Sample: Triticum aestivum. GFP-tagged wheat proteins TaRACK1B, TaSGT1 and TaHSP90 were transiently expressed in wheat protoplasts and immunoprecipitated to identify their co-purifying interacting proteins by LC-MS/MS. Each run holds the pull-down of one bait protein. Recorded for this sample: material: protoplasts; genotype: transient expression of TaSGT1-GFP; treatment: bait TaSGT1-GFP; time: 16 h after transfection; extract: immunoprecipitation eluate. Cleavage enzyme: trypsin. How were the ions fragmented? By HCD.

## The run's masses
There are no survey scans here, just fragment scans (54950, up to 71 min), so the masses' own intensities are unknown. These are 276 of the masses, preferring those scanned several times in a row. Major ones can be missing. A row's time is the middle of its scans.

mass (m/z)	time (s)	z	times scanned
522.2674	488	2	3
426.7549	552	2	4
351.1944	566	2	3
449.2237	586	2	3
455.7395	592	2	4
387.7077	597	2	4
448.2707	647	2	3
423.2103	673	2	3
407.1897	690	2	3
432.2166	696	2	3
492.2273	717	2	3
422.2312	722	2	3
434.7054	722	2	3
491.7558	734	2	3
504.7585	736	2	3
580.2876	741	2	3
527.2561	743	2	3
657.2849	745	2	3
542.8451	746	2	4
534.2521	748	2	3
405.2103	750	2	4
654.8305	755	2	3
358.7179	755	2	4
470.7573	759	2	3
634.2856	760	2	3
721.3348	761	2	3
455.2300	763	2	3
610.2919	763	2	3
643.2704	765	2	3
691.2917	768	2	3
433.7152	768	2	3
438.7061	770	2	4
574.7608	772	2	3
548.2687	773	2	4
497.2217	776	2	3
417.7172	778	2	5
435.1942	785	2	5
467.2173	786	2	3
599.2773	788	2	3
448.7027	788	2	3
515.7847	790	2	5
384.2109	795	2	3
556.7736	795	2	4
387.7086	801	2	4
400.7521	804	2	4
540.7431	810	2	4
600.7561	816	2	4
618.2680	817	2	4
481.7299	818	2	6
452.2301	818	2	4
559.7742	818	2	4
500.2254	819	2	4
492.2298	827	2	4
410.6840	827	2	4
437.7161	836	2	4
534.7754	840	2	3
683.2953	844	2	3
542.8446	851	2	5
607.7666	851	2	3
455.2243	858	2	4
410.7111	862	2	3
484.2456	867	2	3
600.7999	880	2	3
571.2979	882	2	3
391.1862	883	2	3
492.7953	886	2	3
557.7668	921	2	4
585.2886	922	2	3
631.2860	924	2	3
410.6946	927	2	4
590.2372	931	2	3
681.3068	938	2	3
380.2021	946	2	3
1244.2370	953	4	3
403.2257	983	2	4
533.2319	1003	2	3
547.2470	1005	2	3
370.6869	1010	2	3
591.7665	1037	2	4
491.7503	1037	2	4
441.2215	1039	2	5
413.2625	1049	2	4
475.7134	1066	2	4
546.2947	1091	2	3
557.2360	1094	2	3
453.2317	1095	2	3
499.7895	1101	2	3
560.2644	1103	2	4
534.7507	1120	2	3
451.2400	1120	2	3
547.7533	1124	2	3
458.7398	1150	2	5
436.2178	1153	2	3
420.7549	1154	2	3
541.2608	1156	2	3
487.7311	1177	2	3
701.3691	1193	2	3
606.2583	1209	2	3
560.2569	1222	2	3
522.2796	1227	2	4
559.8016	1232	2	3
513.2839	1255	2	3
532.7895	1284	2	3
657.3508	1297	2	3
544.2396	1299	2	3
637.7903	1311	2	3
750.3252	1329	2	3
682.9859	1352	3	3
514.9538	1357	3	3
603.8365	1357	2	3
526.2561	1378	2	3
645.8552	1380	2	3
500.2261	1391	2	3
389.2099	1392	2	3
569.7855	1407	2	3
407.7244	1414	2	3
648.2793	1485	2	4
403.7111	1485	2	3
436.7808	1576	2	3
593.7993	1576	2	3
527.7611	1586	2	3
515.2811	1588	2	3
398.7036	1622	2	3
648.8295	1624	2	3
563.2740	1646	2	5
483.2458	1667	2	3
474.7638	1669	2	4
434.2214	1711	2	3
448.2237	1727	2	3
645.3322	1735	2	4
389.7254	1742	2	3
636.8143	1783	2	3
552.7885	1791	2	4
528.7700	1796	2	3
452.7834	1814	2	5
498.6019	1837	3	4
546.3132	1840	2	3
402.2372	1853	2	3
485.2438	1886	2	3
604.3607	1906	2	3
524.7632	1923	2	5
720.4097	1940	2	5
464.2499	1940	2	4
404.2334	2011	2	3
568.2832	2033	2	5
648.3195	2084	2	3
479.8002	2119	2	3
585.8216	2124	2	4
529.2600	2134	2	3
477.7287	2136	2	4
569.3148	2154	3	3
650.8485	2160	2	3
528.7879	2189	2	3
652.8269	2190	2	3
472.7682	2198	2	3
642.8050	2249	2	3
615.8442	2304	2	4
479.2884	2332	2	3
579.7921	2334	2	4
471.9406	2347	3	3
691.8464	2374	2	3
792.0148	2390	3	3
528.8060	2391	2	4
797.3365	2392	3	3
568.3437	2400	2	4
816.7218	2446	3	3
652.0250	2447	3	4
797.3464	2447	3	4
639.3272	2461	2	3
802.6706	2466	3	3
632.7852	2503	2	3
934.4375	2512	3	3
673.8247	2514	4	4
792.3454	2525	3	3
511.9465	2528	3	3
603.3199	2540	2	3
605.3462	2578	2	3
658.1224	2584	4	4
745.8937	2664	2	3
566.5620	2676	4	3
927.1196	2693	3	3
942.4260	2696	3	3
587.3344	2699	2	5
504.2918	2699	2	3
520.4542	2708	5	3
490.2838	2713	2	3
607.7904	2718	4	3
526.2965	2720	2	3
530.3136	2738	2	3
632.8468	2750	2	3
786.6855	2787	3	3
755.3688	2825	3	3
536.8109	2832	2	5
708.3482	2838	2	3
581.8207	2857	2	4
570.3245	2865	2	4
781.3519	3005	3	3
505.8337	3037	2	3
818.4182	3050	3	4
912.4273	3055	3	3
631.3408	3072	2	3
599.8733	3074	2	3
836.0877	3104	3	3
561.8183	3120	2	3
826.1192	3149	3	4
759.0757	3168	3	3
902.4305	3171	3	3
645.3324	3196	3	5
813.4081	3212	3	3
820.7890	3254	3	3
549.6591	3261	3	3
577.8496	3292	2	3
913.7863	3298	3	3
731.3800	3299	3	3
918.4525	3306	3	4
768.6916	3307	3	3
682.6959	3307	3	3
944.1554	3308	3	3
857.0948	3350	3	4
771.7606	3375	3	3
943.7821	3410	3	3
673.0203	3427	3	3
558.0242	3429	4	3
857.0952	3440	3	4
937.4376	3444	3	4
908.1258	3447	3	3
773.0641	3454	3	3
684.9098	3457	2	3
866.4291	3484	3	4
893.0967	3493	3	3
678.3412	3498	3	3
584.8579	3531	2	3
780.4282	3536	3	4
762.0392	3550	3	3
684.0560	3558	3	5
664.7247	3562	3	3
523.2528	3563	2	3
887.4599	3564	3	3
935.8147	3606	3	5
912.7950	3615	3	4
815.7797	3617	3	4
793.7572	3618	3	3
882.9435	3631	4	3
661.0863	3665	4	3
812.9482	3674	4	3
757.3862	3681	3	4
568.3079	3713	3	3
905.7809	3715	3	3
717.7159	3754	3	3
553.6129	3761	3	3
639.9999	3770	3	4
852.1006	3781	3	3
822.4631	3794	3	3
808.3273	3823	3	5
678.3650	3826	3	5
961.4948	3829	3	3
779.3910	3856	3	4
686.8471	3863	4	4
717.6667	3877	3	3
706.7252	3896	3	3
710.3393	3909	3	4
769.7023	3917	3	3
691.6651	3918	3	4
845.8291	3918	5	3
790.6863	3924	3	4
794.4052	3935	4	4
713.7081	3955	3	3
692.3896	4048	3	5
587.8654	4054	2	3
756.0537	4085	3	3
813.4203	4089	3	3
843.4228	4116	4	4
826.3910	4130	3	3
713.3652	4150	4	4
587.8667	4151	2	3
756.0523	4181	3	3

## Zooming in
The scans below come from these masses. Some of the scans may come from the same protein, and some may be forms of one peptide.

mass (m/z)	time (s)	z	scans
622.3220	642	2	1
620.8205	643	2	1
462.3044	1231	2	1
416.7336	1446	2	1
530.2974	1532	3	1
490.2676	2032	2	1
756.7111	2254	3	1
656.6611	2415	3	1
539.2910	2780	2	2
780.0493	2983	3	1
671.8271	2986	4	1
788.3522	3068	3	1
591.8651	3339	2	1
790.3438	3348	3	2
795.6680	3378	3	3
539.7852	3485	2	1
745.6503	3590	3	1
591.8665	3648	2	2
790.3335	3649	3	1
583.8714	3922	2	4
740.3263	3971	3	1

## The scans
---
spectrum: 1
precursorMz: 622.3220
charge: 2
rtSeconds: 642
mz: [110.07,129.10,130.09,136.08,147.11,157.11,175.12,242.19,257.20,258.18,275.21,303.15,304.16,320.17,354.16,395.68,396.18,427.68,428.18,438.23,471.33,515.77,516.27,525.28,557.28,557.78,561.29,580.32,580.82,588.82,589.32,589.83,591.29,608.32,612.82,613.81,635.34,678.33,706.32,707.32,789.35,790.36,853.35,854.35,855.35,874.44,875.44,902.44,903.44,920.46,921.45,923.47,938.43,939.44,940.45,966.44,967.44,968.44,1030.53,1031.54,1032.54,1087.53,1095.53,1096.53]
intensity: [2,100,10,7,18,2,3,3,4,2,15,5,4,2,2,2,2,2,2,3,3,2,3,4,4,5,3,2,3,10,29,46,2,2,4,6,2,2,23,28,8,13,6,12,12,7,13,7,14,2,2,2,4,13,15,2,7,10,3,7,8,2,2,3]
Interpretation: YREAADM[+15.9949]IKK via the M+3 peak
Estimated confidence: confident
Runners-up: none found
Protein: Ribulose bisphosphate carboxylase/oxygenase activase, chloroplastic (CFC21_052578, A0A9R1G912)
Fragment annotation: 147.11 -> y1; 275.21 -> y2; 320.17 -> b2; 591.29 -> b5; 706.32 -> b6; 853.35 -> b7; 966.44 -> b8; 129.10 -> y1-18; 130.09 -> y1-17; 257.20 -> y2-18; 258.18 -> y2-17; 471.33 -> y4-64; 303.15 -> b2-17; 789.35 -> b7-64; 902.44 -> b8-64; 1030.53 -> b9-64; 678.33 -> a6; 588.82 -> parent-64^2+; 136.08 -> imm Y; 589.32 -> parent-64^2+ 13C; 589.83 -> parent-64^2+ 13C2; 707.32 -> b6 13C; 790.36 -> b7-64 13C; 854.35 -> b7 13C; 855.35 -> b7 13C2; 903.44 -> b8-64 13C; 967.44 -> b8 13C; 968.44 -> b8 13C2; 1031.54 -> b9-64 13C; 1032.54 -> b9-64 13C2

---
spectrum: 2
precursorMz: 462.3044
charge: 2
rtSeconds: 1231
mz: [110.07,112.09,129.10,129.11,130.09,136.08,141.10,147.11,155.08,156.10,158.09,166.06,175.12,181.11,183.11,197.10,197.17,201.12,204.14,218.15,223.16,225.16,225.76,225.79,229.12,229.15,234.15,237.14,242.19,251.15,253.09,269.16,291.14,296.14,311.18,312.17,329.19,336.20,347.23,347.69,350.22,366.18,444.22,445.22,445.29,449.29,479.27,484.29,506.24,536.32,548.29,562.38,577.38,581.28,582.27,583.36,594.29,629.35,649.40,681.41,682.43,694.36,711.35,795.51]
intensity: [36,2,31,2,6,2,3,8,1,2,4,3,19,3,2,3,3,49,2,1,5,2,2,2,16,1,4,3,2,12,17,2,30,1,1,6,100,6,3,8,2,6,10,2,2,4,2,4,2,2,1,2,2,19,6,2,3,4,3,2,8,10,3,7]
Interpretation: KLVVHLSK
Estimated confidence: confident
Runners-up: none found
Protein: Ribulose bisphosphate carboxylase/oxygenase activase, chloroplastic (CFC21_052578, A0A9R1G912)
Fragment annotation: 147.11 -> y1; 234.15 -> y2; 347.23 -> y3; 484.29 -> y4; 583.36 -> y5; 682.43 -> y6; 795.51 -> y7; 242.19 -> b2; 577.38 -> b5; 129.10 -> y1-18; 130.09 -> y1-17; 225.16 -> b2-17; 110.07 -> imm H

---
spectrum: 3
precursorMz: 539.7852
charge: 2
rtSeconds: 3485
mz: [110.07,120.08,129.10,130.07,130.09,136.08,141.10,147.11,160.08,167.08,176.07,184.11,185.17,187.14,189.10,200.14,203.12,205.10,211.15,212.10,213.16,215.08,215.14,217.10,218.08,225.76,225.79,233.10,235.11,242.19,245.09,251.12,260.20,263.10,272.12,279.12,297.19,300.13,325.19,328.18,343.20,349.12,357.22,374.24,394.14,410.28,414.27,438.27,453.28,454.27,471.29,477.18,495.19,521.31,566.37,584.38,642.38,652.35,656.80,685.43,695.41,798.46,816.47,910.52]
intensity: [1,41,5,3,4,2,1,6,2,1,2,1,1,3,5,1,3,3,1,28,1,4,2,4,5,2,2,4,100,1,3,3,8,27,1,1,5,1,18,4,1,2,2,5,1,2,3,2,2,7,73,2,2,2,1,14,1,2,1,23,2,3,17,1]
Interpretation: N[+0.9840]FMTLPNIK
Estimated confidence: confident
Runners-up: none found
Protein: Ribulose bisphosphate carboxylase/oxygenase activase, chloroplastic (CFC21_052578, A0A9R1G912)
Fragment annotation: 147.11 -> y1; 260.20 -> y2; 374.24 -> y3; 471.29 -> y4; 584.38 -> y5; 685.43 -> y6; 816.47 -> y7; 263.10 -> b2; 394.14 -> b3; 495.19 -> b4; 129.10 -> y1-18; 130.09 -> y1-17; 242.19 -> y2-18; 357.22 -> y3-17; 453.28 -> y4-18; 454.27 -> y4-17; 798.46 -> y7-18; 245.09 -> b2-18; 477.18 -> b4-18; 235.11 -> a2; 184.11 -> PN-28 internal; 187.14 -> TL-28 internal; 205.10 -> MT-28 internal; 211.15 -> LP internal; 212.10 -> PN internal; 215.08 -> MT-18 internal; 215.14 -> TL internal; 233.10 -> MT internal; 251.12 -> FM-28 internal; 279.12 -> FM internal; 325.19 -> LPN internal; 438.27 -> LPNI internal; 120.08 -> imm F

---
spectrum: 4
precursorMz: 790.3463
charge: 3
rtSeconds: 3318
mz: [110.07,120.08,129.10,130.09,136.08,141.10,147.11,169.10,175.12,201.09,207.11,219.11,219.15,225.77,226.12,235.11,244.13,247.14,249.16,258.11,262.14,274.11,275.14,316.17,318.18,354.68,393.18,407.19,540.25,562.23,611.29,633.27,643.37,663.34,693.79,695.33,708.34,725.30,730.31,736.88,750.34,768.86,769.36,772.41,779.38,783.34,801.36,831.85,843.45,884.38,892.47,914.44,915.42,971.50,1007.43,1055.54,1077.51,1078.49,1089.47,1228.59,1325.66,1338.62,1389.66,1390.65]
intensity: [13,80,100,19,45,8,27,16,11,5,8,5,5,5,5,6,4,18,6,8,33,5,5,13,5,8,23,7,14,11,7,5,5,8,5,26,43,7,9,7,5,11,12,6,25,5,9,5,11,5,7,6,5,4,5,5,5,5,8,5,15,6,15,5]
Interpretation: none found

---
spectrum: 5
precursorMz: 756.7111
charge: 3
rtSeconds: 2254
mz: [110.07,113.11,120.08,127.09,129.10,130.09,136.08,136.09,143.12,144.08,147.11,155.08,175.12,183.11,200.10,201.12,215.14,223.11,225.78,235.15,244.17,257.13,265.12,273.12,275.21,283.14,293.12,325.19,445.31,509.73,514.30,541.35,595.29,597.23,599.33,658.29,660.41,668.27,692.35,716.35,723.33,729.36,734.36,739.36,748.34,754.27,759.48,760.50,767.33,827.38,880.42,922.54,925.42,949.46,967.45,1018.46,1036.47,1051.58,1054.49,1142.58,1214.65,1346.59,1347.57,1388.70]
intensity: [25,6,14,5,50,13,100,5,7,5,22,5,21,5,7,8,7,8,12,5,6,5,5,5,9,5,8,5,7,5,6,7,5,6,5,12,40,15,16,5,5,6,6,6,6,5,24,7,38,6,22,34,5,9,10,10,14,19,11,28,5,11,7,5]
Interpretation: GDGTHEAVLSSYEYVSQGLKK
Estimated confidence: confident
Runners-up: none found
Protein: Ribulose bisphosphate carboxylase/oxygenase activase, chloroplastic (CFC21_052578, A0A9R1G912)
Fragment annotation: 147.11 -> y1; 275.21 -> y2; 445.31 -> y4; 660.41 -> y6; 759.48 -> y7; 922.54 -> y8; 1051.58 -> y9; 1214.65 -> y10; 1388.70 -> y12; 597.23 -> b6; 668.27 -> b7; 767.33 -> b8; 880.42 -> b9; 967.45 -> b10; 1054.49 -> b11; 1346.59 -> b13; 129.10 -> y1-18; 130.09 -> y1-17; 1036.47 -> b11-18; 183.11 -> LS-18 internal; 201.12 -> LS internal; 265.12 -> YE-28 internal; 273.12 -> SQG internal; 293.12 -> YE internal; 110.07 -> imm H; 136.08 -> imm Y

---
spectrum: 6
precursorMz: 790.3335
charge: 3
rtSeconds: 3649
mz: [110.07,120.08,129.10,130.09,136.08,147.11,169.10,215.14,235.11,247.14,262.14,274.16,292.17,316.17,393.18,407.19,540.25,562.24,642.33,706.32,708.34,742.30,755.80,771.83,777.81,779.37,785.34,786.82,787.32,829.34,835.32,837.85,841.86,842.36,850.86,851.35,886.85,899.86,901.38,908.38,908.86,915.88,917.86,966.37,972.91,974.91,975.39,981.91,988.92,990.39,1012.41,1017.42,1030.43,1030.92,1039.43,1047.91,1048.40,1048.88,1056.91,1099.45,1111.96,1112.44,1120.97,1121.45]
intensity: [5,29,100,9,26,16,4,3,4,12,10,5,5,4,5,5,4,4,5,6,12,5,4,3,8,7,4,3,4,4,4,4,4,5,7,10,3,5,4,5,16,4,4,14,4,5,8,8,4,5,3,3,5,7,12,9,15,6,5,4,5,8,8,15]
Interpretation: KYDFDNTMGGFYIAPAFMDK + a calcium ion in place of two protons (+37.947 Da) (site open)
Estimated confidence: fairly confident
Runners-up: none found
Protein: Ribulose bisphosphate carboxylase/oxygenase activase, chloroplastic (CFC21_052578, A0A9R1G912)
Fragment annotation: 147.11 -> y1; 262.14 -> y2; 393.18 -> y3; 540.25 -> y4; 708.34 -> y6; 779.37 -> y7; 908.38 -> y16^2+; 981.91 -> y17^2+; 1039.43 -> y18^2+; 1120.97 -> y19^2+; 292.17 -> b2; 407.19 -> b3; 988.92 -> b17^2+; 1111.96 -> b19^2+; 129.10 -> y1-18; 130.09 -> y1-17; 899.86 -> y16-17^2+; 972.91 -> y17-18^2+; 1030.43 -> y18-18^2+; 1030.92 -> y18-17^2+; 1112.44 -> y19-17^2+; 274.16 -> b2-18; 786.82 -> b13-18^2+; 316.17 -> PAF internal; 562.24 -> PAFMD internal; 120.08 -> imm F; 136.08 -> imm Y; 787.32 -> b13-18^2+ 13C

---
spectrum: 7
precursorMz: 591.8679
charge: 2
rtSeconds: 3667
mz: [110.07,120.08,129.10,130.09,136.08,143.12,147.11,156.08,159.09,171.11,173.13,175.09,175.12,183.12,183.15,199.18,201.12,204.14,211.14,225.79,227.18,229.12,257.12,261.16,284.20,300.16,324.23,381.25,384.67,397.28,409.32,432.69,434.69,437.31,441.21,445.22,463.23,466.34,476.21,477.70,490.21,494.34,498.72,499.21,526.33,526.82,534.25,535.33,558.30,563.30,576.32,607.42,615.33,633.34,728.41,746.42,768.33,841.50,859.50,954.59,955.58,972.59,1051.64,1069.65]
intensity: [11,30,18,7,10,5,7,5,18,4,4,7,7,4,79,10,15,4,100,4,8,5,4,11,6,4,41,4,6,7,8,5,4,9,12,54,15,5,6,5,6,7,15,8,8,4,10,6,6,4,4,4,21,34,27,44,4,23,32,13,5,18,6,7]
Interpretation: IPLILGIW[+15.9949]GGK
Estimated confidence: fairly confident
Runners-up: none found
Protein: Ribulose bisphosphate carboxylase/oxygenase activase, chloroplastic (CFC21_052578, A0A9R1G912)
Fragment annotation: 147.11 -> y1; 204.14 -> y2; 261.16 -> y3; 463.23 -> y4; 576.32 -> y5; 633.34 -> y6; 746.42 -> y7; 859.50 -> y8; 972.59 -> y9; 1069.65 -> y10; 535.33 -> y10^2+; 211.14 -> b2; 324.23 -> b3; 437.31 -> b4; 607.42 -> b6; 129.10 -> y1-18; 130.09 -> y1-17; 445.22 -> y4-18; 183.15 -> a2; 409.32 -> a4; 143.12 -> LG-28 internal; 171.11 -> LG internal; 199.18 -> LI-28 internal; 227.18 -> LI internal; 284.20 -> ILG internal; 397.28 -> LILG internal; 494.34 -> PLILG internal; 159.09 -> imm W

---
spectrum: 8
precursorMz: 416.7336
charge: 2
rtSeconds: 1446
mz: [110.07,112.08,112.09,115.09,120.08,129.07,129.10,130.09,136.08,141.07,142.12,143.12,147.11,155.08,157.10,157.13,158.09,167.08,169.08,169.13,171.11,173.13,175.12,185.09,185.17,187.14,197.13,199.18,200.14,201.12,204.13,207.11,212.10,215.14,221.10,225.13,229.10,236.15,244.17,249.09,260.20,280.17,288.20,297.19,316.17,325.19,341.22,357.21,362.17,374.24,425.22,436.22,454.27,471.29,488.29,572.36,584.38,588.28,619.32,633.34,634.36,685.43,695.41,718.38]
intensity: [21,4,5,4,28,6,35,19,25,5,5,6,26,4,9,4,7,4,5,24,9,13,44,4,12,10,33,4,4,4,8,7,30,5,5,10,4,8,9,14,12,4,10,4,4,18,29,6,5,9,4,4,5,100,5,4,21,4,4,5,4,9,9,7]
Compared with scan 3, this peptide measures about 246.10 Da lighter. Shared peaks include scan 3's y1, y2, y3, y4, y5 and y6. Shifted by that mass: that scan's b4 to 249.09 (b2 here).
Interpretation: M[+15.9949]TLPNIK
Estimated confidence: confident
Runners-up: none found
Protein: Ribulose bisphosphate carboxylase/oxygenase activase, chloroplastic (CFC21_052578, A0A9R1G912)
Fragment annotation: 147.11 -> y1; 260.20 -> y2; 374.24 -> y3; 471.29 -> y4; 236.15 -> y4^2+; 584.38 -> y5; 685.43 -> y6; 249.09 -> b2; 362.17 -> b3; 129.10 -> y1-18; 130.09 -> y1-17; 357.21 -> y3-17; 454.27 -> y4-17; 185.09 -> b2-64; 221.10 -> a2; 325.19 -> LPN internal

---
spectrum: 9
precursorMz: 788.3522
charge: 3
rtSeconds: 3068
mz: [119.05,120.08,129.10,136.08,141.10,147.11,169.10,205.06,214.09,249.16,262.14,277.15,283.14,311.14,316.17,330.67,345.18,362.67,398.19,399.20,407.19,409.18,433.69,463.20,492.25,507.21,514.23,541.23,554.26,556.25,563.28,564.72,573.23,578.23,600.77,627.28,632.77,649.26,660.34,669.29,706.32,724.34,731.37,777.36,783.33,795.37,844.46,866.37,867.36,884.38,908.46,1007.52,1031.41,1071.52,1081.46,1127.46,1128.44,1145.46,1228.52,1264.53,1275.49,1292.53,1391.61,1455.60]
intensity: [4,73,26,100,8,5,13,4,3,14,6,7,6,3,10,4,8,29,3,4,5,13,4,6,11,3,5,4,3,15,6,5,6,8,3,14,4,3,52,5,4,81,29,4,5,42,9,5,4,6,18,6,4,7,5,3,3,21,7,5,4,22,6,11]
Compared with scan 6, the neutral mass is about 5.94 Da lighter. The peaks in common include that scan's b3, y1 and y2.
Interpretation: KYDFDNTM[+15.9949]GGFYIAPAFM[+15.9949]DK
Estimated confidence: confident
Runners-up: none found
Protein: Ribulose bisphosphate carboxylase/oxygenase activase, chloroplastic (CFC21_052578, A0A9R1G912)
Fragment annotation: 147.11 -> y1; 262.14 -> y2; 409.18 -> y3; 556.25 -> y4; 627.28 -> y5; 724.34 -> y6; 362.67 -> y6^2+; 795.37 -> y7; 398.19 -> y7^2+; 908.46 -> y8; 1071.52 -> y9; 407.19 -> b3; 554.26 -> b4; 669.29 -> b5; 783.33 -> b6; 884.38 -> b7; 1031.41 -> b8; 1145.46 -> b10; 573.23 -> b10^2+; 1292.53 -> b11; 1455.60 -> b12; 129.10 -> y1-18; 345.18 -> y3-64; 492.25 -> y4-64; 563.28 -> y5-64; 660.34 -> y6-64; 706.32 -> y6-18; 330.67 -> y6-64^2+; 731.37 -> y7-64; 777.36 -> y7-18; 844.46 -> y8-64; 1007.52 -> y9-64; 866.37 -> b7-18; 867.36 -> b7-17; 433.69 -> b7-18^2+; 507.21 -> b8-18^2+; 1081.46 -> b10-64; 1127.46 -> b10-18; 1128.44 -> b10-17; 564.72 -> b10-17^2+; 1228.52 -> b11-64; 1275.49 -> b11-17; 1264.53 -> a11; 141.10 -> AP-28 internal; 169.10 -> AP internal; 205.06 -> M[+15.9949]G internal; 249.16 -> YI-28 internal; 277.15 -> YI internal; 283.14 -> FY-28 internal; 311.14 -> FY internal; 316.17 -> PAF internal; 463.20 -> PAFM[+15.9949] internal; 578.23 -> PAFM[+15.9949]D internal; 120.08 -> imm F; 136.08 -> imm Y

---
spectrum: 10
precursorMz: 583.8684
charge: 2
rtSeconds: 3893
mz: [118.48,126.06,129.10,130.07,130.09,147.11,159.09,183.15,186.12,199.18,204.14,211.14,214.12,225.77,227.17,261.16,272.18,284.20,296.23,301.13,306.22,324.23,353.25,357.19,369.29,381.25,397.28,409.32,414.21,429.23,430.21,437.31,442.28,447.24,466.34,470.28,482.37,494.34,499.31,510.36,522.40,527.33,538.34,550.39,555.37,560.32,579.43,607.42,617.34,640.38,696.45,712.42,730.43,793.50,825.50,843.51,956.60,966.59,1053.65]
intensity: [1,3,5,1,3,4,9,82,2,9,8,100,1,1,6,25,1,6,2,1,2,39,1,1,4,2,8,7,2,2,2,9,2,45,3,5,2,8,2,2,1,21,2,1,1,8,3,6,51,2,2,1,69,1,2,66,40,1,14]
Compared with scan 7, the neutral mass is about 16.00 Da lighter. Recurring here: that scan's b2, b3, b4, b6, y1, y2 and y3. Shifted by that mass: that scan's y4 to 447.24, y5 to 560.32, y6 to 617.34, y7 to 730.43, y8 to 843.51.
Interpretation: IPLILGIWGGK
Estimated confidence: confident
Runners-up: none found
Protein: Ribulose bisphosphate carboxylase/oxygenase activase, chloroplastic (CFC21_052578, A0A9R1G912)
Fragment annotation: 147.11 -> y1; 204.14 -> y2; 261.16 -> y3; 447.24 -> y4; 560.32 -> y5; 617.34 -> y6; 730.43 -> y7; 843.51 -> y8; 956.60 -> y9; 1053.65 -> y10; 527.33 -> y10^2+; 211.14 -> b2; 324.23 -> b3; 437.31 -> b4; 550.39 -> b5; 607.42 -> b6; 129.10 -> y1-18; 130.09 -> y1-17; 186.12 -> y2-18; 429.23 -> y4-18; 430.21 -> y4-17; 306.22 -> b3-18; 183.15 -> a2; 296.23 -> a3; 409.32 -> a4; 522.40 -> a5; 579.43 -> a6; 199.18 -> LI-28 internal; 227.17 -> LI internal; 284.20 -> ILG internal; 301.13 -> WGG internal; 357.19 -> GIW internal; 397.28 -> LILG internal; 414.21 -> GIWG internal; 470.28 -> LGIW internal; 494.34 -> PLILG internal; 159.09 -> imm W

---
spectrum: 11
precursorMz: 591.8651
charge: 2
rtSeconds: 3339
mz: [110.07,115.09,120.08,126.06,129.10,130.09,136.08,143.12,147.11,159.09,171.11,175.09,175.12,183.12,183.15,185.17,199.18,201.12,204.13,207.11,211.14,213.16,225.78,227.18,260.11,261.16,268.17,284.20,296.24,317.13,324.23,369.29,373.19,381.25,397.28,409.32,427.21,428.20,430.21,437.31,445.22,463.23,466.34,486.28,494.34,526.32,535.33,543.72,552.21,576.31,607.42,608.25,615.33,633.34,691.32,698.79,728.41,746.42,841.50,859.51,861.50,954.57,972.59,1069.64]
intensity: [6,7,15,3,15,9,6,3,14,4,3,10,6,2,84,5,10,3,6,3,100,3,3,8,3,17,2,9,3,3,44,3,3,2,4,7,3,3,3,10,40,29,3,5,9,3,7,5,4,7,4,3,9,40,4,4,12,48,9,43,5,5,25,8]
Same precursor as scan 7, but 5 min earlier. Shared peaks include scan 7's y4, y5, y6, y7, y8, y9, y10 and y10^2+.
Interpretation: IPLILGIW[+15.9949]GGK
Estimated confidence: fairly confident
Runners-up: none found
Protein: Ribulose bisphosphate carboxylase/oxygenase activase, chloroplastic (CFC21_052578, A0A9R1G912)
Fragment annotation: 147.11 -> y1; 204.13 -> y2; 261.16 -> y3; 463.23 -> y4; 576.31 -> y5; 633.34 -> y6; 746.42 -> y7; 859.51 -> y8; 972.59 -> y9; 1069.64 -> y10; 535.33 -> y10^2+; 211.14 -> b2; 324.23 -> b3; 437.31 -> b4; 607.42 -> b6; 129.10 -> y1-18; 130.09 -> y1-17; 445.22 -> y4-18; 183.15 -> a2; 296.24 -> a3; 409.32 -> a4; 143.12 -> LG-28 internal; 171.11 -> LG internal; 199.18 -> LI-28 internal; 227.18 -> LI internal; 260.11 -> W[+15.9949]G internal; 284.20 -> ILG internal; 317.13 -> W[+15.9949]GG internal; 373.19 -> GIW[+15.9949] internal; 397.28 -> LILG internal; 430.21 -> GIW[+15.9949]G internal; 494.34 -> PLILG internal; 159.09 -> imm W

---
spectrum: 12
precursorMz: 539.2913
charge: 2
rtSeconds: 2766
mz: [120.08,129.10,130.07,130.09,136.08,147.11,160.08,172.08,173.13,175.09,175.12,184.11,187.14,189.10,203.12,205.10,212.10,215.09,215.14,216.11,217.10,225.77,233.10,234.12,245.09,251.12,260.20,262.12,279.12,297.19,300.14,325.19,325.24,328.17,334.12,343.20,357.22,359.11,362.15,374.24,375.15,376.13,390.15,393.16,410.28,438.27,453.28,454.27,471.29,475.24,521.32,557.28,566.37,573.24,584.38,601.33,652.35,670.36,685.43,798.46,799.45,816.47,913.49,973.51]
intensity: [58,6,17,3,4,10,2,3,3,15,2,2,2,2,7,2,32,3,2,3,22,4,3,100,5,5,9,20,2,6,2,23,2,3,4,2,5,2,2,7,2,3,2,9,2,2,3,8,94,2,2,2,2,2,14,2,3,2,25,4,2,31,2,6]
Against scan 3, this peptide measures about 0.99 Da lighter. Recurring here: scan 3's y1, y2, y3, y4, y5, y6 and y7. Moved by the same mass: that scan's b2 to 262.12, b3 to 393.16.
Interpretation: NFMTLPNIK
Estimated confidence: confident
Runners-up: none found
Protein: Ribulose bisphosphate carboxylase/oxygenase activase, chloroplastic (CFC21_052578, A0A9R1G912)
Fragment annotation: 147.11 -> y1; 260.20 -> y2; 374.24 -> y3; 471.29 -> y4; 584.38 -> y5; 685.43 -> y6; 816.47 -> y7; 262.12 -> b2; 393.16 -> b3; 129.10 -> y1-18; 130.09 -> y1-17; 357.22 -> y3-17; 453.28 -> y4-18; 454.27 -> y4-17; 798.46 -> y7-18; 245.09 -> b2-17; 375.15 -> b3-18; 376.13 -> b3-17; 234.12 -> a2; 184.11 -> PN-28 internal; 187.14 -> TL-28 internal; 205.10 -> MT-28 internal; 212.10 -> PN internal; 215.09 -> MT-18 internal; 215.14 -> TL internal; 233.10 -> MT internal; 251.12 -> FM-28 internal; 279.12 -> FM internal; 325.19 -> LPN internal; 438.27 -> LPNI internal; 120.08 -> imm F

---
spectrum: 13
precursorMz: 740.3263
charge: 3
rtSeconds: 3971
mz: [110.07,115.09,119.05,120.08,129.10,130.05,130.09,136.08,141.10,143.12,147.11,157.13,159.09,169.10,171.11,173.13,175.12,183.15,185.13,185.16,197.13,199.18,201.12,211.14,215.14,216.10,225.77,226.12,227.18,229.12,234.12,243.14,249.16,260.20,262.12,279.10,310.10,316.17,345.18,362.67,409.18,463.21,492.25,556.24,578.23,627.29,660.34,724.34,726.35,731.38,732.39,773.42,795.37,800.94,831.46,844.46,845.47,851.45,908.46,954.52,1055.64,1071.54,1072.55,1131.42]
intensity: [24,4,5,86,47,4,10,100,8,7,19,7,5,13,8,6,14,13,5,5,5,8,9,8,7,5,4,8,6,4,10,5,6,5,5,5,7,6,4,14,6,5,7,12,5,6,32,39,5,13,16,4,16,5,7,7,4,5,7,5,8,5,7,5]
Relative to scan 9, this peptide measures about 144.08 Da lighter. The peaks in common include that scan's y1, y3, y4, y6, y6^2+, y7 and y8.
Interpretation: YDFDNTMGGFYIAPAFM[+15.9949]DK
Estimated confidence: fairly confident
Runners-up: none found
Protein: Ribulose bisphosphate carboxylase/oxygenase activase, chloroplastic (CFC21_052578, A0A9R1G912)
Fragment annotation: 147.11 -> y1; 409.18 -> y3; 556.24 -> y4; 724.34 -> y6; 362.67 -> y6^2+; 795.37 -> y7; 908.46 -> y8; 279.10 -> b2; 129.10 -> y1-18; 130.09 -> y1-17; 345.18 -> y3-64; 660.34 -> y6-64; 731.38 -> y7-64; 844.46 -> y8-64; 1131.42 -> b10-17; 141.10 -> AP-28 internal; 157.13 -> IA-28 internal; 169.10 -> AP internal; 185.13 -> IA internal; 216.10 -> NT internal; 262.12 -> GGF internal; 316.17 -> PAF internal; 578.23 -> PAFM[+15.9949]D internal; 120.08 -> imm F; 136.08 -> imm Y

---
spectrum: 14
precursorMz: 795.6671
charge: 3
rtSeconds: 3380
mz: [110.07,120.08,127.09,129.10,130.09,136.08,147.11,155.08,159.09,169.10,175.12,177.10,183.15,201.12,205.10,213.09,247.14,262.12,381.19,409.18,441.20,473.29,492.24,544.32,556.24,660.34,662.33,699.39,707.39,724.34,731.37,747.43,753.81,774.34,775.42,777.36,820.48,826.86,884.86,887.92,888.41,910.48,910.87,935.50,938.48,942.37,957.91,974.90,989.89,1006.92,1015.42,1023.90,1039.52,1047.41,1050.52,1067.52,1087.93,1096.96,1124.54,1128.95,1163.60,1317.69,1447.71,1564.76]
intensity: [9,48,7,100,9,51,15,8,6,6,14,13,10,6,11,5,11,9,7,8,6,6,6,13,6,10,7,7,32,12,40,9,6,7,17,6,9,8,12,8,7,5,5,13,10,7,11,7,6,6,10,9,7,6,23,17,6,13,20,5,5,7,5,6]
Interpretation: KYDFDNTMGGFYIAPAFM[+15.9949]DK with a calcium ion in place of two protons (+37.947 Da) (unlocalised)
Estimated confidence: tentative
Runners-up: none found
Protein: Ribulose bisphosphate carboxylase/oxygenase activase, chloroplastic (CFC21_052578, A0A9R1G912), if the peptide is right
Fragment annotation: 147.11 -> y1; 409.18 -> y3; 556.24 -> y4; 724.34 -> y6; 989.89 -> y17^2+; 1047.41 -> y18^2+; 1128.95 -> y19^2+; 129.10 -> y1-18; 130.09 -> y1-17; 492.24 -> y4-64; 660.34 -> y6-64; 731.37 -> y7-64; 777.36 -> y7-18; 774.34 -> y14-17^2+; 957.91 -> y17-64^2+; 1015.42 -> y18-64^2+; 262.12 -> GGF internal; 120.08 -> imm F; 136.08 -> imm Y

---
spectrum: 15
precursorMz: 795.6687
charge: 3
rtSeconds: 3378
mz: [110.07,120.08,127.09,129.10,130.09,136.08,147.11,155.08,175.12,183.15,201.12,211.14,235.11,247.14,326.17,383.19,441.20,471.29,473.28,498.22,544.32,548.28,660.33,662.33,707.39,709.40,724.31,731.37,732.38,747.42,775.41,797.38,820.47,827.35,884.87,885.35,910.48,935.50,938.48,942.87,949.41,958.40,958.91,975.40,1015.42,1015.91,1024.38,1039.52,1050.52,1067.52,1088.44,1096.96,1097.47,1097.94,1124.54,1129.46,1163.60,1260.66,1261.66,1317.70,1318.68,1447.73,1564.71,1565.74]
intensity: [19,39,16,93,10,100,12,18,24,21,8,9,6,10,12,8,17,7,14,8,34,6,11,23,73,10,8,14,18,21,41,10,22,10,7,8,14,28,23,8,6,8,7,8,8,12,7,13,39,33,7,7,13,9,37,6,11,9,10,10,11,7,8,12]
Interpretation: no reliable match

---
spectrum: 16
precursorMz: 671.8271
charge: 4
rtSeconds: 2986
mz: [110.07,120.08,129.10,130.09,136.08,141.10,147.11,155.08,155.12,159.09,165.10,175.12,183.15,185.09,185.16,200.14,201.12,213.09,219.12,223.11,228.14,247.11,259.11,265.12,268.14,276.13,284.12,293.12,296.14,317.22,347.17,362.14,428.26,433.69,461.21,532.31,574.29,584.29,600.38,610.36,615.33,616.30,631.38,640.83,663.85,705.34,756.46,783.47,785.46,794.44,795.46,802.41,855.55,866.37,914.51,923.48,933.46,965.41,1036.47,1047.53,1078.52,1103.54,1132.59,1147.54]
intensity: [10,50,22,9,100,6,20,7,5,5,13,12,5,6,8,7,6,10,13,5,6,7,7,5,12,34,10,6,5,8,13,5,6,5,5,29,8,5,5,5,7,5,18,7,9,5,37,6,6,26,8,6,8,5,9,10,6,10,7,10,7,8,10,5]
Interpretation: FQAPTGDGTHEAVLSSYEYVSQGLK
Estimated confidence: fairly confident
Runners-up: none found
Protein: Ribulose bisphosphate carboxylase/oxygenase activase, chloroplastic (CFC21_052578, A0A9R1G912)
Fragment annotation: 147.11 -> y1; 317.22 -> y3; 532.31 -> y5; 631.38 -> y6; 794.44 -> y7; 923.48 -> y8; 276.13 -> b2; 347.17 -> b3; 129.10 -> y1-18; 130.09 -> y1-17; 259.11 -> b2-17; 201.12 -> LS internal; 265.12 -> YE-28 internal; 293.12 -> YE internal; 110.07 -> imm H; 120.08 -> imm F; 136.08 -> imm Y

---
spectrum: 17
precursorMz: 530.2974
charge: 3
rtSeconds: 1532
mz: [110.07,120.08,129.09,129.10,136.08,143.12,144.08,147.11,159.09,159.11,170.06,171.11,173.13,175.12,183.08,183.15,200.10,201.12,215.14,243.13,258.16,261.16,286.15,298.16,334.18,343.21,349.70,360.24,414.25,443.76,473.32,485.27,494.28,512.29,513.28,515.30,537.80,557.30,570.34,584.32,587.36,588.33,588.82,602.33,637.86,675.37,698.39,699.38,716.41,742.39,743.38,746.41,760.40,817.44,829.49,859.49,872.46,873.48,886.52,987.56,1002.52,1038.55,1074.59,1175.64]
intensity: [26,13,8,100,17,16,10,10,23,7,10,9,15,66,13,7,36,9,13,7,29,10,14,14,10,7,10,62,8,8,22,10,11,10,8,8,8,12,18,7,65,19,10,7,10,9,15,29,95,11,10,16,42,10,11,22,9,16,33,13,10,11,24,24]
Interpretation: KWVTSTGIENIGKR
Estimated confidence: confident
Runners-up: none found
Protein: a variant or close relative of Ribulose bisphosphate carboxylase/oxygenase activase, chloroplastic (CFC21_052578, A0A9R1G912)
Fragment annotation: 175.12 -> y1; 360.24 -> y3; 473.32 -> y4; 587.36 -> y5; 716.41 -> y6; 829.49 -> y7; 886.52 -> y8; 443.76 -> y8^2+; 987.56 -> y9; 494.28 -> y9^2+; 1074.59 -> y10; 537.80 -> y10^2+; 1175.64 -> y11; 588.33 -> y11^2+; 637.86 -> y12^2+; 414.25 -> b3; 515.30 -> b4; 602.33 -> b5; 760.40 -> b7; 873.48 -> b8; 1002.52 -> b9; 343.21 -> y3-17; 570.34 -> y5-17; 698.39 -> y6-18; 699.38 -> y6-17; 349.70 -> y6-18^2+; 485.27 -> y9-18^2+; 298.16 -> b2-17; 584.32 -> b5-18; 742.39 -> b7-18; 743.38 -> b7-17; 143.12 -> GI-28 internal; 171.11 -> GI internal; 173.13 -> VT-28 internal; 201.12 -> VT internal; 215.14 -> IE-28 internal; 243.13 -> IE internal; 159.09 -> imm W

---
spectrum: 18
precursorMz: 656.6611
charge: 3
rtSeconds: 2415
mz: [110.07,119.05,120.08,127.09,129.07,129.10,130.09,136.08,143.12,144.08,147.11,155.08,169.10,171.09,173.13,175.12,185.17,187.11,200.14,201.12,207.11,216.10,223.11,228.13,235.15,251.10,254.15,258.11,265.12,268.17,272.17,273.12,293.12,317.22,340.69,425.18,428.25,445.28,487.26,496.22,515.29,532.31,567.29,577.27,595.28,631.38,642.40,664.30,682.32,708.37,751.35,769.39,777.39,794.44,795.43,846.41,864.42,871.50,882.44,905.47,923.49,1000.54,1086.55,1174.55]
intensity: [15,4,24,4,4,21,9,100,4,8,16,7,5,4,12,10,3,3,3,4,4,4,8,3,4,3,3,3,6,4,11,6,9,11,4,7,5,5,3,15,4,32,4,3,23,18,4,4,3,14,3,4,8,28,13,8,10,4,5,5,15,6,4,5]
Relative to scan 16, this peptide measures about 716.32 Da lighter. Shared peaks include that scan's y1, y3, y5, y6, y7 and y8.
Interpretation: GTHEAVLSSYEYVSQGLK
Estimated confidence: confident
Runners-up: none found
Protein: Ribulose bisphosphate carboxylase/oxygenase activase, chloroplastic (CFC21_052578, A0A9R1G912)
Fragment annotation: 147.11 -> y1; 317.22 -> y3; 445.28 -> y4; 532.31 -> y5; 631.38 -> y6; 794.44 -> y7; 923.49 -> y8; 1086.55 -> y9; 425.18 -> b4; 496.22 -> b5; 595.28 -> b6; 708.37 -> b7; 882.44 -> b9; 1174.55 -> b11; 129.10 -> y1-18; 130.09 -> y1-17; 428.25 -> y4-17; 515.29 -> y5-17; 905.47 -> y8-18; 577.27 -> b6-18; 777.39 -> b8-18; 864.42 -> b9-18; 567.29 -> a6; 169.10 -> VS-18 internal; 173.13 -> LS-28 internal; 187.11 -> VS internal; 201.12 -> LS internal; 216.10 -> SQ internal; 223.11 -> SY-28 internal; 251.10 -> SY internal; 265.12 -> YE-28 internal; 273.12 -> SQG internal; 293.12 -> YE internal; 110.07 -> imm H; 136.08 -> imm Y

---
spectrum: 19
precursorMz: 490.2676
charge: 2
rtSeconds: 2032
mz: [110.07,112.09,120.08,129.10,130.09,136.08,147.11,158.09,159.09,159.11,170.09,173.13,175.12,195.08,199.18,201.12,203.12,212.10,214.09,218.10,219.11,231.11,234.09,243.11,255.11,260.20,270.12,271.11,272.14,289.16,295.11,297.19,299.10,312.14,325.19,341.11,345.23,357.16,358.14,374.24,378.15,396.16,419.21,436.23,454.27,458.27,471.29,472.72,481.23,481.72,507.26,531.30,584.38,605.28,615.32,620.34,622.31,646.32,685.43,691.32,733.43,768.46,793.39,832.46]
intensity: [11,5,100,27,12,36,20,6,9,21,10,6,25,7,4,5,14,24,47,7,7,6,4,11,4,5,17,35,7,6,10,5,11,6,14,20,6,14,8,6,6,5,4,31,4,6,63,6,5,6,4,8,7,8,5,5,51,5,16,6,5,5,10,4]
Against scan 8, this peptide measures about 147.07 Da heavier. Recurring here: scan 8's y1, y2, y3, y4, y5 and y6. Moved by the same mass: scan 8's b2 to 396.16 (b3 here).
Interpretation: FM[+15.9949]TLPNIK
Estimated confidence: confident
Runners-up: none found
Protein: Ribulose bisphosphate carboxylase/oxygenase activase, chloroplastic (CFC21_052578, A0A9R1G912)
Fragment annotation: 147.11 -> y1; 260.20 -> y2; 374.24 -> y3; 471.29 -> y4; 584.38 -> y5; 685.43 -> y6; 832.46 -> y7; 295.11 -> b2; 396.16 -> b3; 129.10 -> y1-18; 130.09 -> y1-17; 454.27 -> y4-17; 768.46 -> y7-64; 231.11 -> b2-64; 378.15 -> b3-18; 458.27 -> parent-64^2+; 325.19 -> LPN internal; 120.08 -> imm F

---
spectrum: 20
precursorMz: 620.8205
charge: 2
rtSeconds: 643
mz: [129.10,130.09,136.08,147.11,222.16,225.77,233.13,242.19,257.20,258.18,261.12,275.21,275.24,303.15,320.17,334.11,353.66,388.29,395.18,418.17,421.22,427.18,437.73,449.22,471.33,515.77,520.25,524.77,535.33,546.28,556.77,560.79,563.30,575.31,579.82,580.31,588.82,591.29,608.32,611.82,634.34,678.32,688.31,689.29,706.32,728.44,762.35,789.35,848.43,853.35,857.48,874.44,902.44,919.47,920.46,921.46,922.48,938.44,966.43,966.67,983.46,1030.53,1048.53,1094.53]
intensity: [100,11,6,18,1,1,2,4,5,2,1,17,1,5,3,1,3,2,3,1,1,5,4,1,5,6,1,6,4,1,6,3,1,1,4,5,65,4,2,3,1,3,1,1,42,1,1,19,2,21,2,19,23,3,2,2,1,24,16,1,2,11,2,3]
Interpretation: YREAADM[+15.9949]IKK
Estimated confidence: confident
Runners-up: none found
Protein: Ribulose bisphosphate carboxylase/oxygenase activase, chloroplastic (CFC21_052578, A0A9R1G912)
Fragment annotation: 147.11 -> y1; 275.21 -> y2; 388.29 -> y3; 535.33 -> y4; 320.17 -> b2; 449.22 -> b3; 520.25 -> b4; 591.29 -> b5; 706.32 -> b6; 353.66 -> b6^2+; 853.35 -> b7; 427.18 -> b7^2+; 966.43 -> b8; 1094.53 -> b9; 129.10 -> y1-18; 130.09 -> y1-17; 257.20 -> y2-18; 258.18 -> y2-17; 857.48 -> y8-64; 303.15 -> b2-17; 688.31 -> b6-18; 689.29 -> b6-17; 789.35 -> b7-64; 418.17 -> b7-18^2+; 902.44 -> b8-64; 1030.53 -> b9-64; 421.22 -> a3; 563.30 -> a5; 678.32 -> a6; 938.44 -> a8; 588.82 -> parent-64^2+; 611.82 -> parent-18^2+; 334.11 -> ADM[+15.9949] internal; 136.08 -> imm Y

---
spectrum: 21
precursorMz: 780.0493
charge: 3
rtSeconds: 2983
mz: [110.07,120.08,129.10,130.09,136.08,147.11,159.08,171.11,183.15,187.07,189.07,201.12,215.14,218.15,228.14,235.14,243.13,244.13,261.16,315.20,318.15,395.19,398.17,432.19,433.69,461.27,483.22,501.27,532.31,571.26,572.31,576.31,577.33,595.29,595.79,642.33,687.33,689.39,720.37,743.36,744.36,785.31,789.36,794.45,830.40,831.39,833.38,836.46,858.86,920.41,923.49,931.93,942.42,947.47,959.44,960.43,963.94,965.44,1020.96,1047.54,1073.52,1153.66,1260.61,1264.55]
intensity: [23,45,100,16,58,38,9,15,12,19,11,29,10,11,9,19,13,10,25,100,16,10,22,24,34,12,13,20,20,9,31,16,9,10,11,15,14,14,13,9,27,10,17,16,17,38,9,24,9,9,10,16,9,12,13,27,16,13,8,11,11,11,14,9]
Against scan 16, the neutral mass is about 346.15 Da lighter. Recurring here: that scan's y1, y5, y7 and y8.
Interpretation: PTGDGTHEAVLSSYEYVSQGLK
Estimated confidence: fairly confident
Runners-up: none found
Protein: Ribulose bisphosphate carboxylase/oxygenase activase, chloroplastic (CFC21_052578, A0A9R1G912)
Fragment annotation: 147.11 -> y1; 532.31 -> y5; 794.45 -> y7; 923.49 -> y8; 1260.61 -> y11; 398.17 -> b8^2+; 433.69 -> b9^2+; 965.44 -> b10; 483.22 -> b10^2+; 129.10 -> y1-18; 130.09 -> y1-17; 947.47 -> y17-17^2+; 171.11 -> a2; 228.14 -> a3; 110.07 -> imm H; 136.08 -> imm Y

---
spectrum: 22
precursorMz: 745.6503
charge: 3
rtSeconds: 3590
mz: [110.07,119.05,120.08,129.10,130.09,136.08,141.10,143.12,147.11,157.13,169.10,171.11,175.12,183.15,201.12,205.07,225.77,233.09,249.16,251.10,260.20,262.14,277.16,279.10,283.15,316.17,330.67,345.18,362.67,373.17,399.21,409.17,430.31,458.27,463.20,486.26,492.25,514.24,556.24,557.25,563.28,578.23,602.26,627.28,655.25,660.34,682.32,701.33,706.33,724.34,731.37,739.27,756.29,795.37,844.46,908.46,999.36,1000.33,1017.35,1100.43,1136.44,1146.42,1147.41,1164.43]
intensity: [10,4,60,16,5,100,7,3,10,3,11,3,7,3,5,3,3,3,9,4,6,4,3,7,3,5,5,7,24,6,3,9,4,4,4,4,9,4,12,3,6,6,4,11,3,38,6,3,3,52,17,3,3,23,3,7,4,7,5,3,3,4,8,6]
Against scan 13, this peptide measures about 15.97 Da heavier. Recurring here: that scan's b2, y1, y3, y4, y6, y6^2+, y7 and y8.
Interpretation: YDFDNTM[+15.9949]GGFYIAPAFM[+15.9949]DK
Estimated confidence: confident
Runners-up: none found
Protein: Ribulose bisphosphate carboxylase/oxygenase activase, chloroplastic (CFC21_052578, A0A9R1G912)
Fragment annotation: 147.11 -> y1; 262.14 -> y2; 409.17 -> y3; 556.24 -> y4; 627.28 -> y5; 724.34 -> y6; 362.67 -> y6^2+; 795.37 -> y7; 908.46 -> y8; 279.10 -> b2; 756.29 -> b6; 1017.35 -> b9; 1164.43 -> b10; 129.10 -> y1-18; 130.09 -> y1-17; 345.18 -> y3-64; 492.25 -> y4-64; 563.28 -> y5-64; 660.34 -> y6-64; 706.33 -> y6-18; 330.67 -> y6-64^2+; 731.37 -> y7-64; 844.46 -> y8-64; 999.36 -> b9-18; 1000.33 -> b9-17; 1100.43 -> b10-64; 1146.42 -> b10-18; 1147.41 -> b10-17; 251.10 -> a2; 1136.44 -> a10; 141.10 -> AP-28 internal; 169.10 -> AP internal; 205.07 -> M[+15.9949]G internal; 249.16 -> YI-28 internal; 277.16 -> YI internal; 316.17 -> PAF internal; 463.20 -> PAFM[+15.9949] internal; 578.23 -> PAFM[+15.9949]D internal; 120.08 -> imm F; 136.08 -> imm Y

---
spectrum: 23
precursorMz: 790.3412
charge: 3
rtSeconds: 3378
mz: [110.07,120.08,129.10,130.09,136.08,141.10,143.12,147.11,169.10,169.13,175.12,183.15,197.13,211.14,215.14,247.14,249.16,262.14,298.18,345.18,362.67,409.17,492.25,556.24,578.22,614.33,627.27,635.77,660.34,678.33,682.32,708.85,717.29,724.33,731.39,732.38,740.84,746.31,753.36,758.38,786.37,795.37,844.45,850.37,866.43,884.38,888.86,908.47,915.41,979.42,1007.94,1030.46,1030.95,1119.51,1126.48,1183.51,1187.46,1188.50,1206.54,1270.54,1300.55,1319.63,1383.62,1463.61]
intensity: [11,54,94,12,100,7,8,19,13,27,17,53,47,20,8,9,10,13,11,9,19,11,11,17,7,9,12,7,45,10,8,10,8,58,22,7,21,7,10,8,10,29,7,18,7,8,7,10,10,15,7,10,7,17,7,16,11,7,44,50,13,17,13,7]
Interpretation: KYDFDNTMGGFYIAPAFM[+15.9949]DK with a sodium ion in place of a proton (+21.982 Da) (unlocalised)
Estimated confidence: tentative
Runners-up: none found
Protein: Ribulose bisphosphate carboxylase/oxygenase activase, chloroplastic (CFC21_052578, A0A9R1G912), if the peptide is right
Fragment annotation: 147.11 -> y1; 262.14 -> y2; 409.17 -> y3; 556.24 -> y4; 627.27 -> y5; 724.33 -> y6; 362.67 -> y6^2+; 795.37 -> y7; 908.47 -> y8; 129.10 -> y1-18; 130.09 -> y1-17; 345.18 -> y3-64; 492.25 -> y4-64; 660.34 -> y6-64; 120.08 -> imm F; 136.08 -> imm Y

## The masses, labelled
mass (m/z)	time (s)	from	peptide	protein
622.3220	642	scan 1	YREAADM[+15.9949]IKK via the M+3 peak	Ribulose bisphosphate carboxylase/oxygenase activase, chloroplastic (A0A9R1G912)
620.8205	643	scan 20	YREAADM[+15.9949]IKK	Ribulose bisphosphate carboxylase/oxygenase activase, chloroplastic (A0A9R1G912)
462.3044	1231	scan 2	KLVVHLSK	Ribulose bisphosphate carboxylase/oxygenase activase, chloroplastic (A0A9R1G912)
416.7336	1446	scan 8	M[+15.9949]TLPNIK	Ribulose bisphosphate carboxylase/oxygenase activase, chloroplastic (A0A9R1G912)
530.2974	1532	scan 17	KWVTSTGIENIGKR	a variant or close relative of Ribulose bisphosphate carboxylase/oxygenase activase, chloroplastic (A0A9R1G912)
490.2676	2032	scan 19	FM[+15.9949]TLPNIK	Ribulose bisphosphate carboxylase/oxygenase activase, chloroplastic (A0A9R1G912)
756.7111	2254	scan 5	GDGTHEAVLSSYEYVSQGLKK	Ribulose bisphosphate carboxylase/oxygenase activase, chloroplastic (A0A9R1G912)
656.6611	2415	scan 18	GTHEAVLSSYEYVSQGLK	Ribulose bisphosphate carboxylase/oxygenase activase, chloroplastic (A0A9R1G912)
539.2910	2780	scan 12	NFMTLPNIK	Ribulose bisphosphate carboxylase/oxygenase activase, chloroplastic (A0A9R1G912)
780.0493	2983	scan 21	PTGDGTHEAVLSSYEYVSQGLK	Ribulose bisphosphate carboxylase/oxygenase activase, chloroplastic (A0A9R1G912)
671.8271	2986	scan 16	FQAPTGDGTHEAVLSSYEYVSQGLK	Ribulose bisphosphate carboxylase/oxygenase activase, chloroplastic (A0A9R1G912)
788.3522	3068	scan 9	KYDFDNTM[+15.9949]GGFYIAPAFM[+15.9949]DK	Ribulose bisphosphate carboxylase/oxygenase activase, chloroplastic (A0A9R1G912)
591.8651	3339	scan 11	IPLILGIW[+15.9949]GGK	Ribulose bisphosphate carboxylase/oxygenase activase, chloroplastic (A0A9R1G912)
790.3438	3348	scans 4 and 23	KYDFDNTMGGFYIAPAFM[+15.9949]DK plus a sodium ion in place of a proton (+21.982 Da), site not determined (only a guess)	Ribulose bisphosphate carboxylase/oxygenase activase, chloroplastic (A0A9R1G912), if the peptide is right
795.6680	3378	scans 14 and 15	KYDFDNTMGGFYIAPAFM[+15.9949]DK plus a calcium ion in place of two protons (+37.947 Da), site not determined (only a guess)	Ribulose bisphosphate carboxylase/oxygenase activase, chloroplastic (A0A9R1G912), if the peptide is right
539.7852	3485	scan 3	N[+0.9840]FMTLPNIK	Ribulose bisphosphate carboxylase/oxygenase activase, chloroplastic (A0A9R1G912)
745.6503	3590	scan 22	YDFDNTM[+15.9949]GGFYIAPAFM[+15.9949]DK	Ribulose bisphosphate carboxylase/oxygenase activase, chloroplastic (A0A9R1G912)
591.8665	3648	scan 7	IPLILGIW[+15.9949]GGK	Ribulose bisphosphate carboxylase/oxygenase activase, chloroplastic (A0A9R1G912)
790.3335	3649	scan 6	KYDFDNTMGGFYIAPAFMDK with a calcium ion in place of two protons (+37.947 Da); the site is not settled	Ribulose bisphosphate carboxylase/oxygenase activase, chloroplastic (A0A9R1G912)
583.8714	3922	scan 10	IPLILGIWGGK	Ribulose bisphosphate carboxylase/oxygenase activase, chloroplastic (A0A9R1G912)
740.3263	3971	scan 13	YDFDNTMGGFYIAPAFM[+15.9949]DK	Ribulose bisphosphate carboxylase/oxygenase activase, chloroplastic (A0A9R1G912)

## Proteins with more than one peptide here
- Scans 1, 2, 3, 5, 6, 7, 8, 9, 10, 11, 12, 13, 16, 17, 18, 19, 20, 21 and 22: 13 peptides of Ribulose bisphosphate carboxylase/oxygenase activase, chloroplastic (CFC21_052578, A0A9R1G912) or of its close relatives. Scans 14 and 23 may belong here too.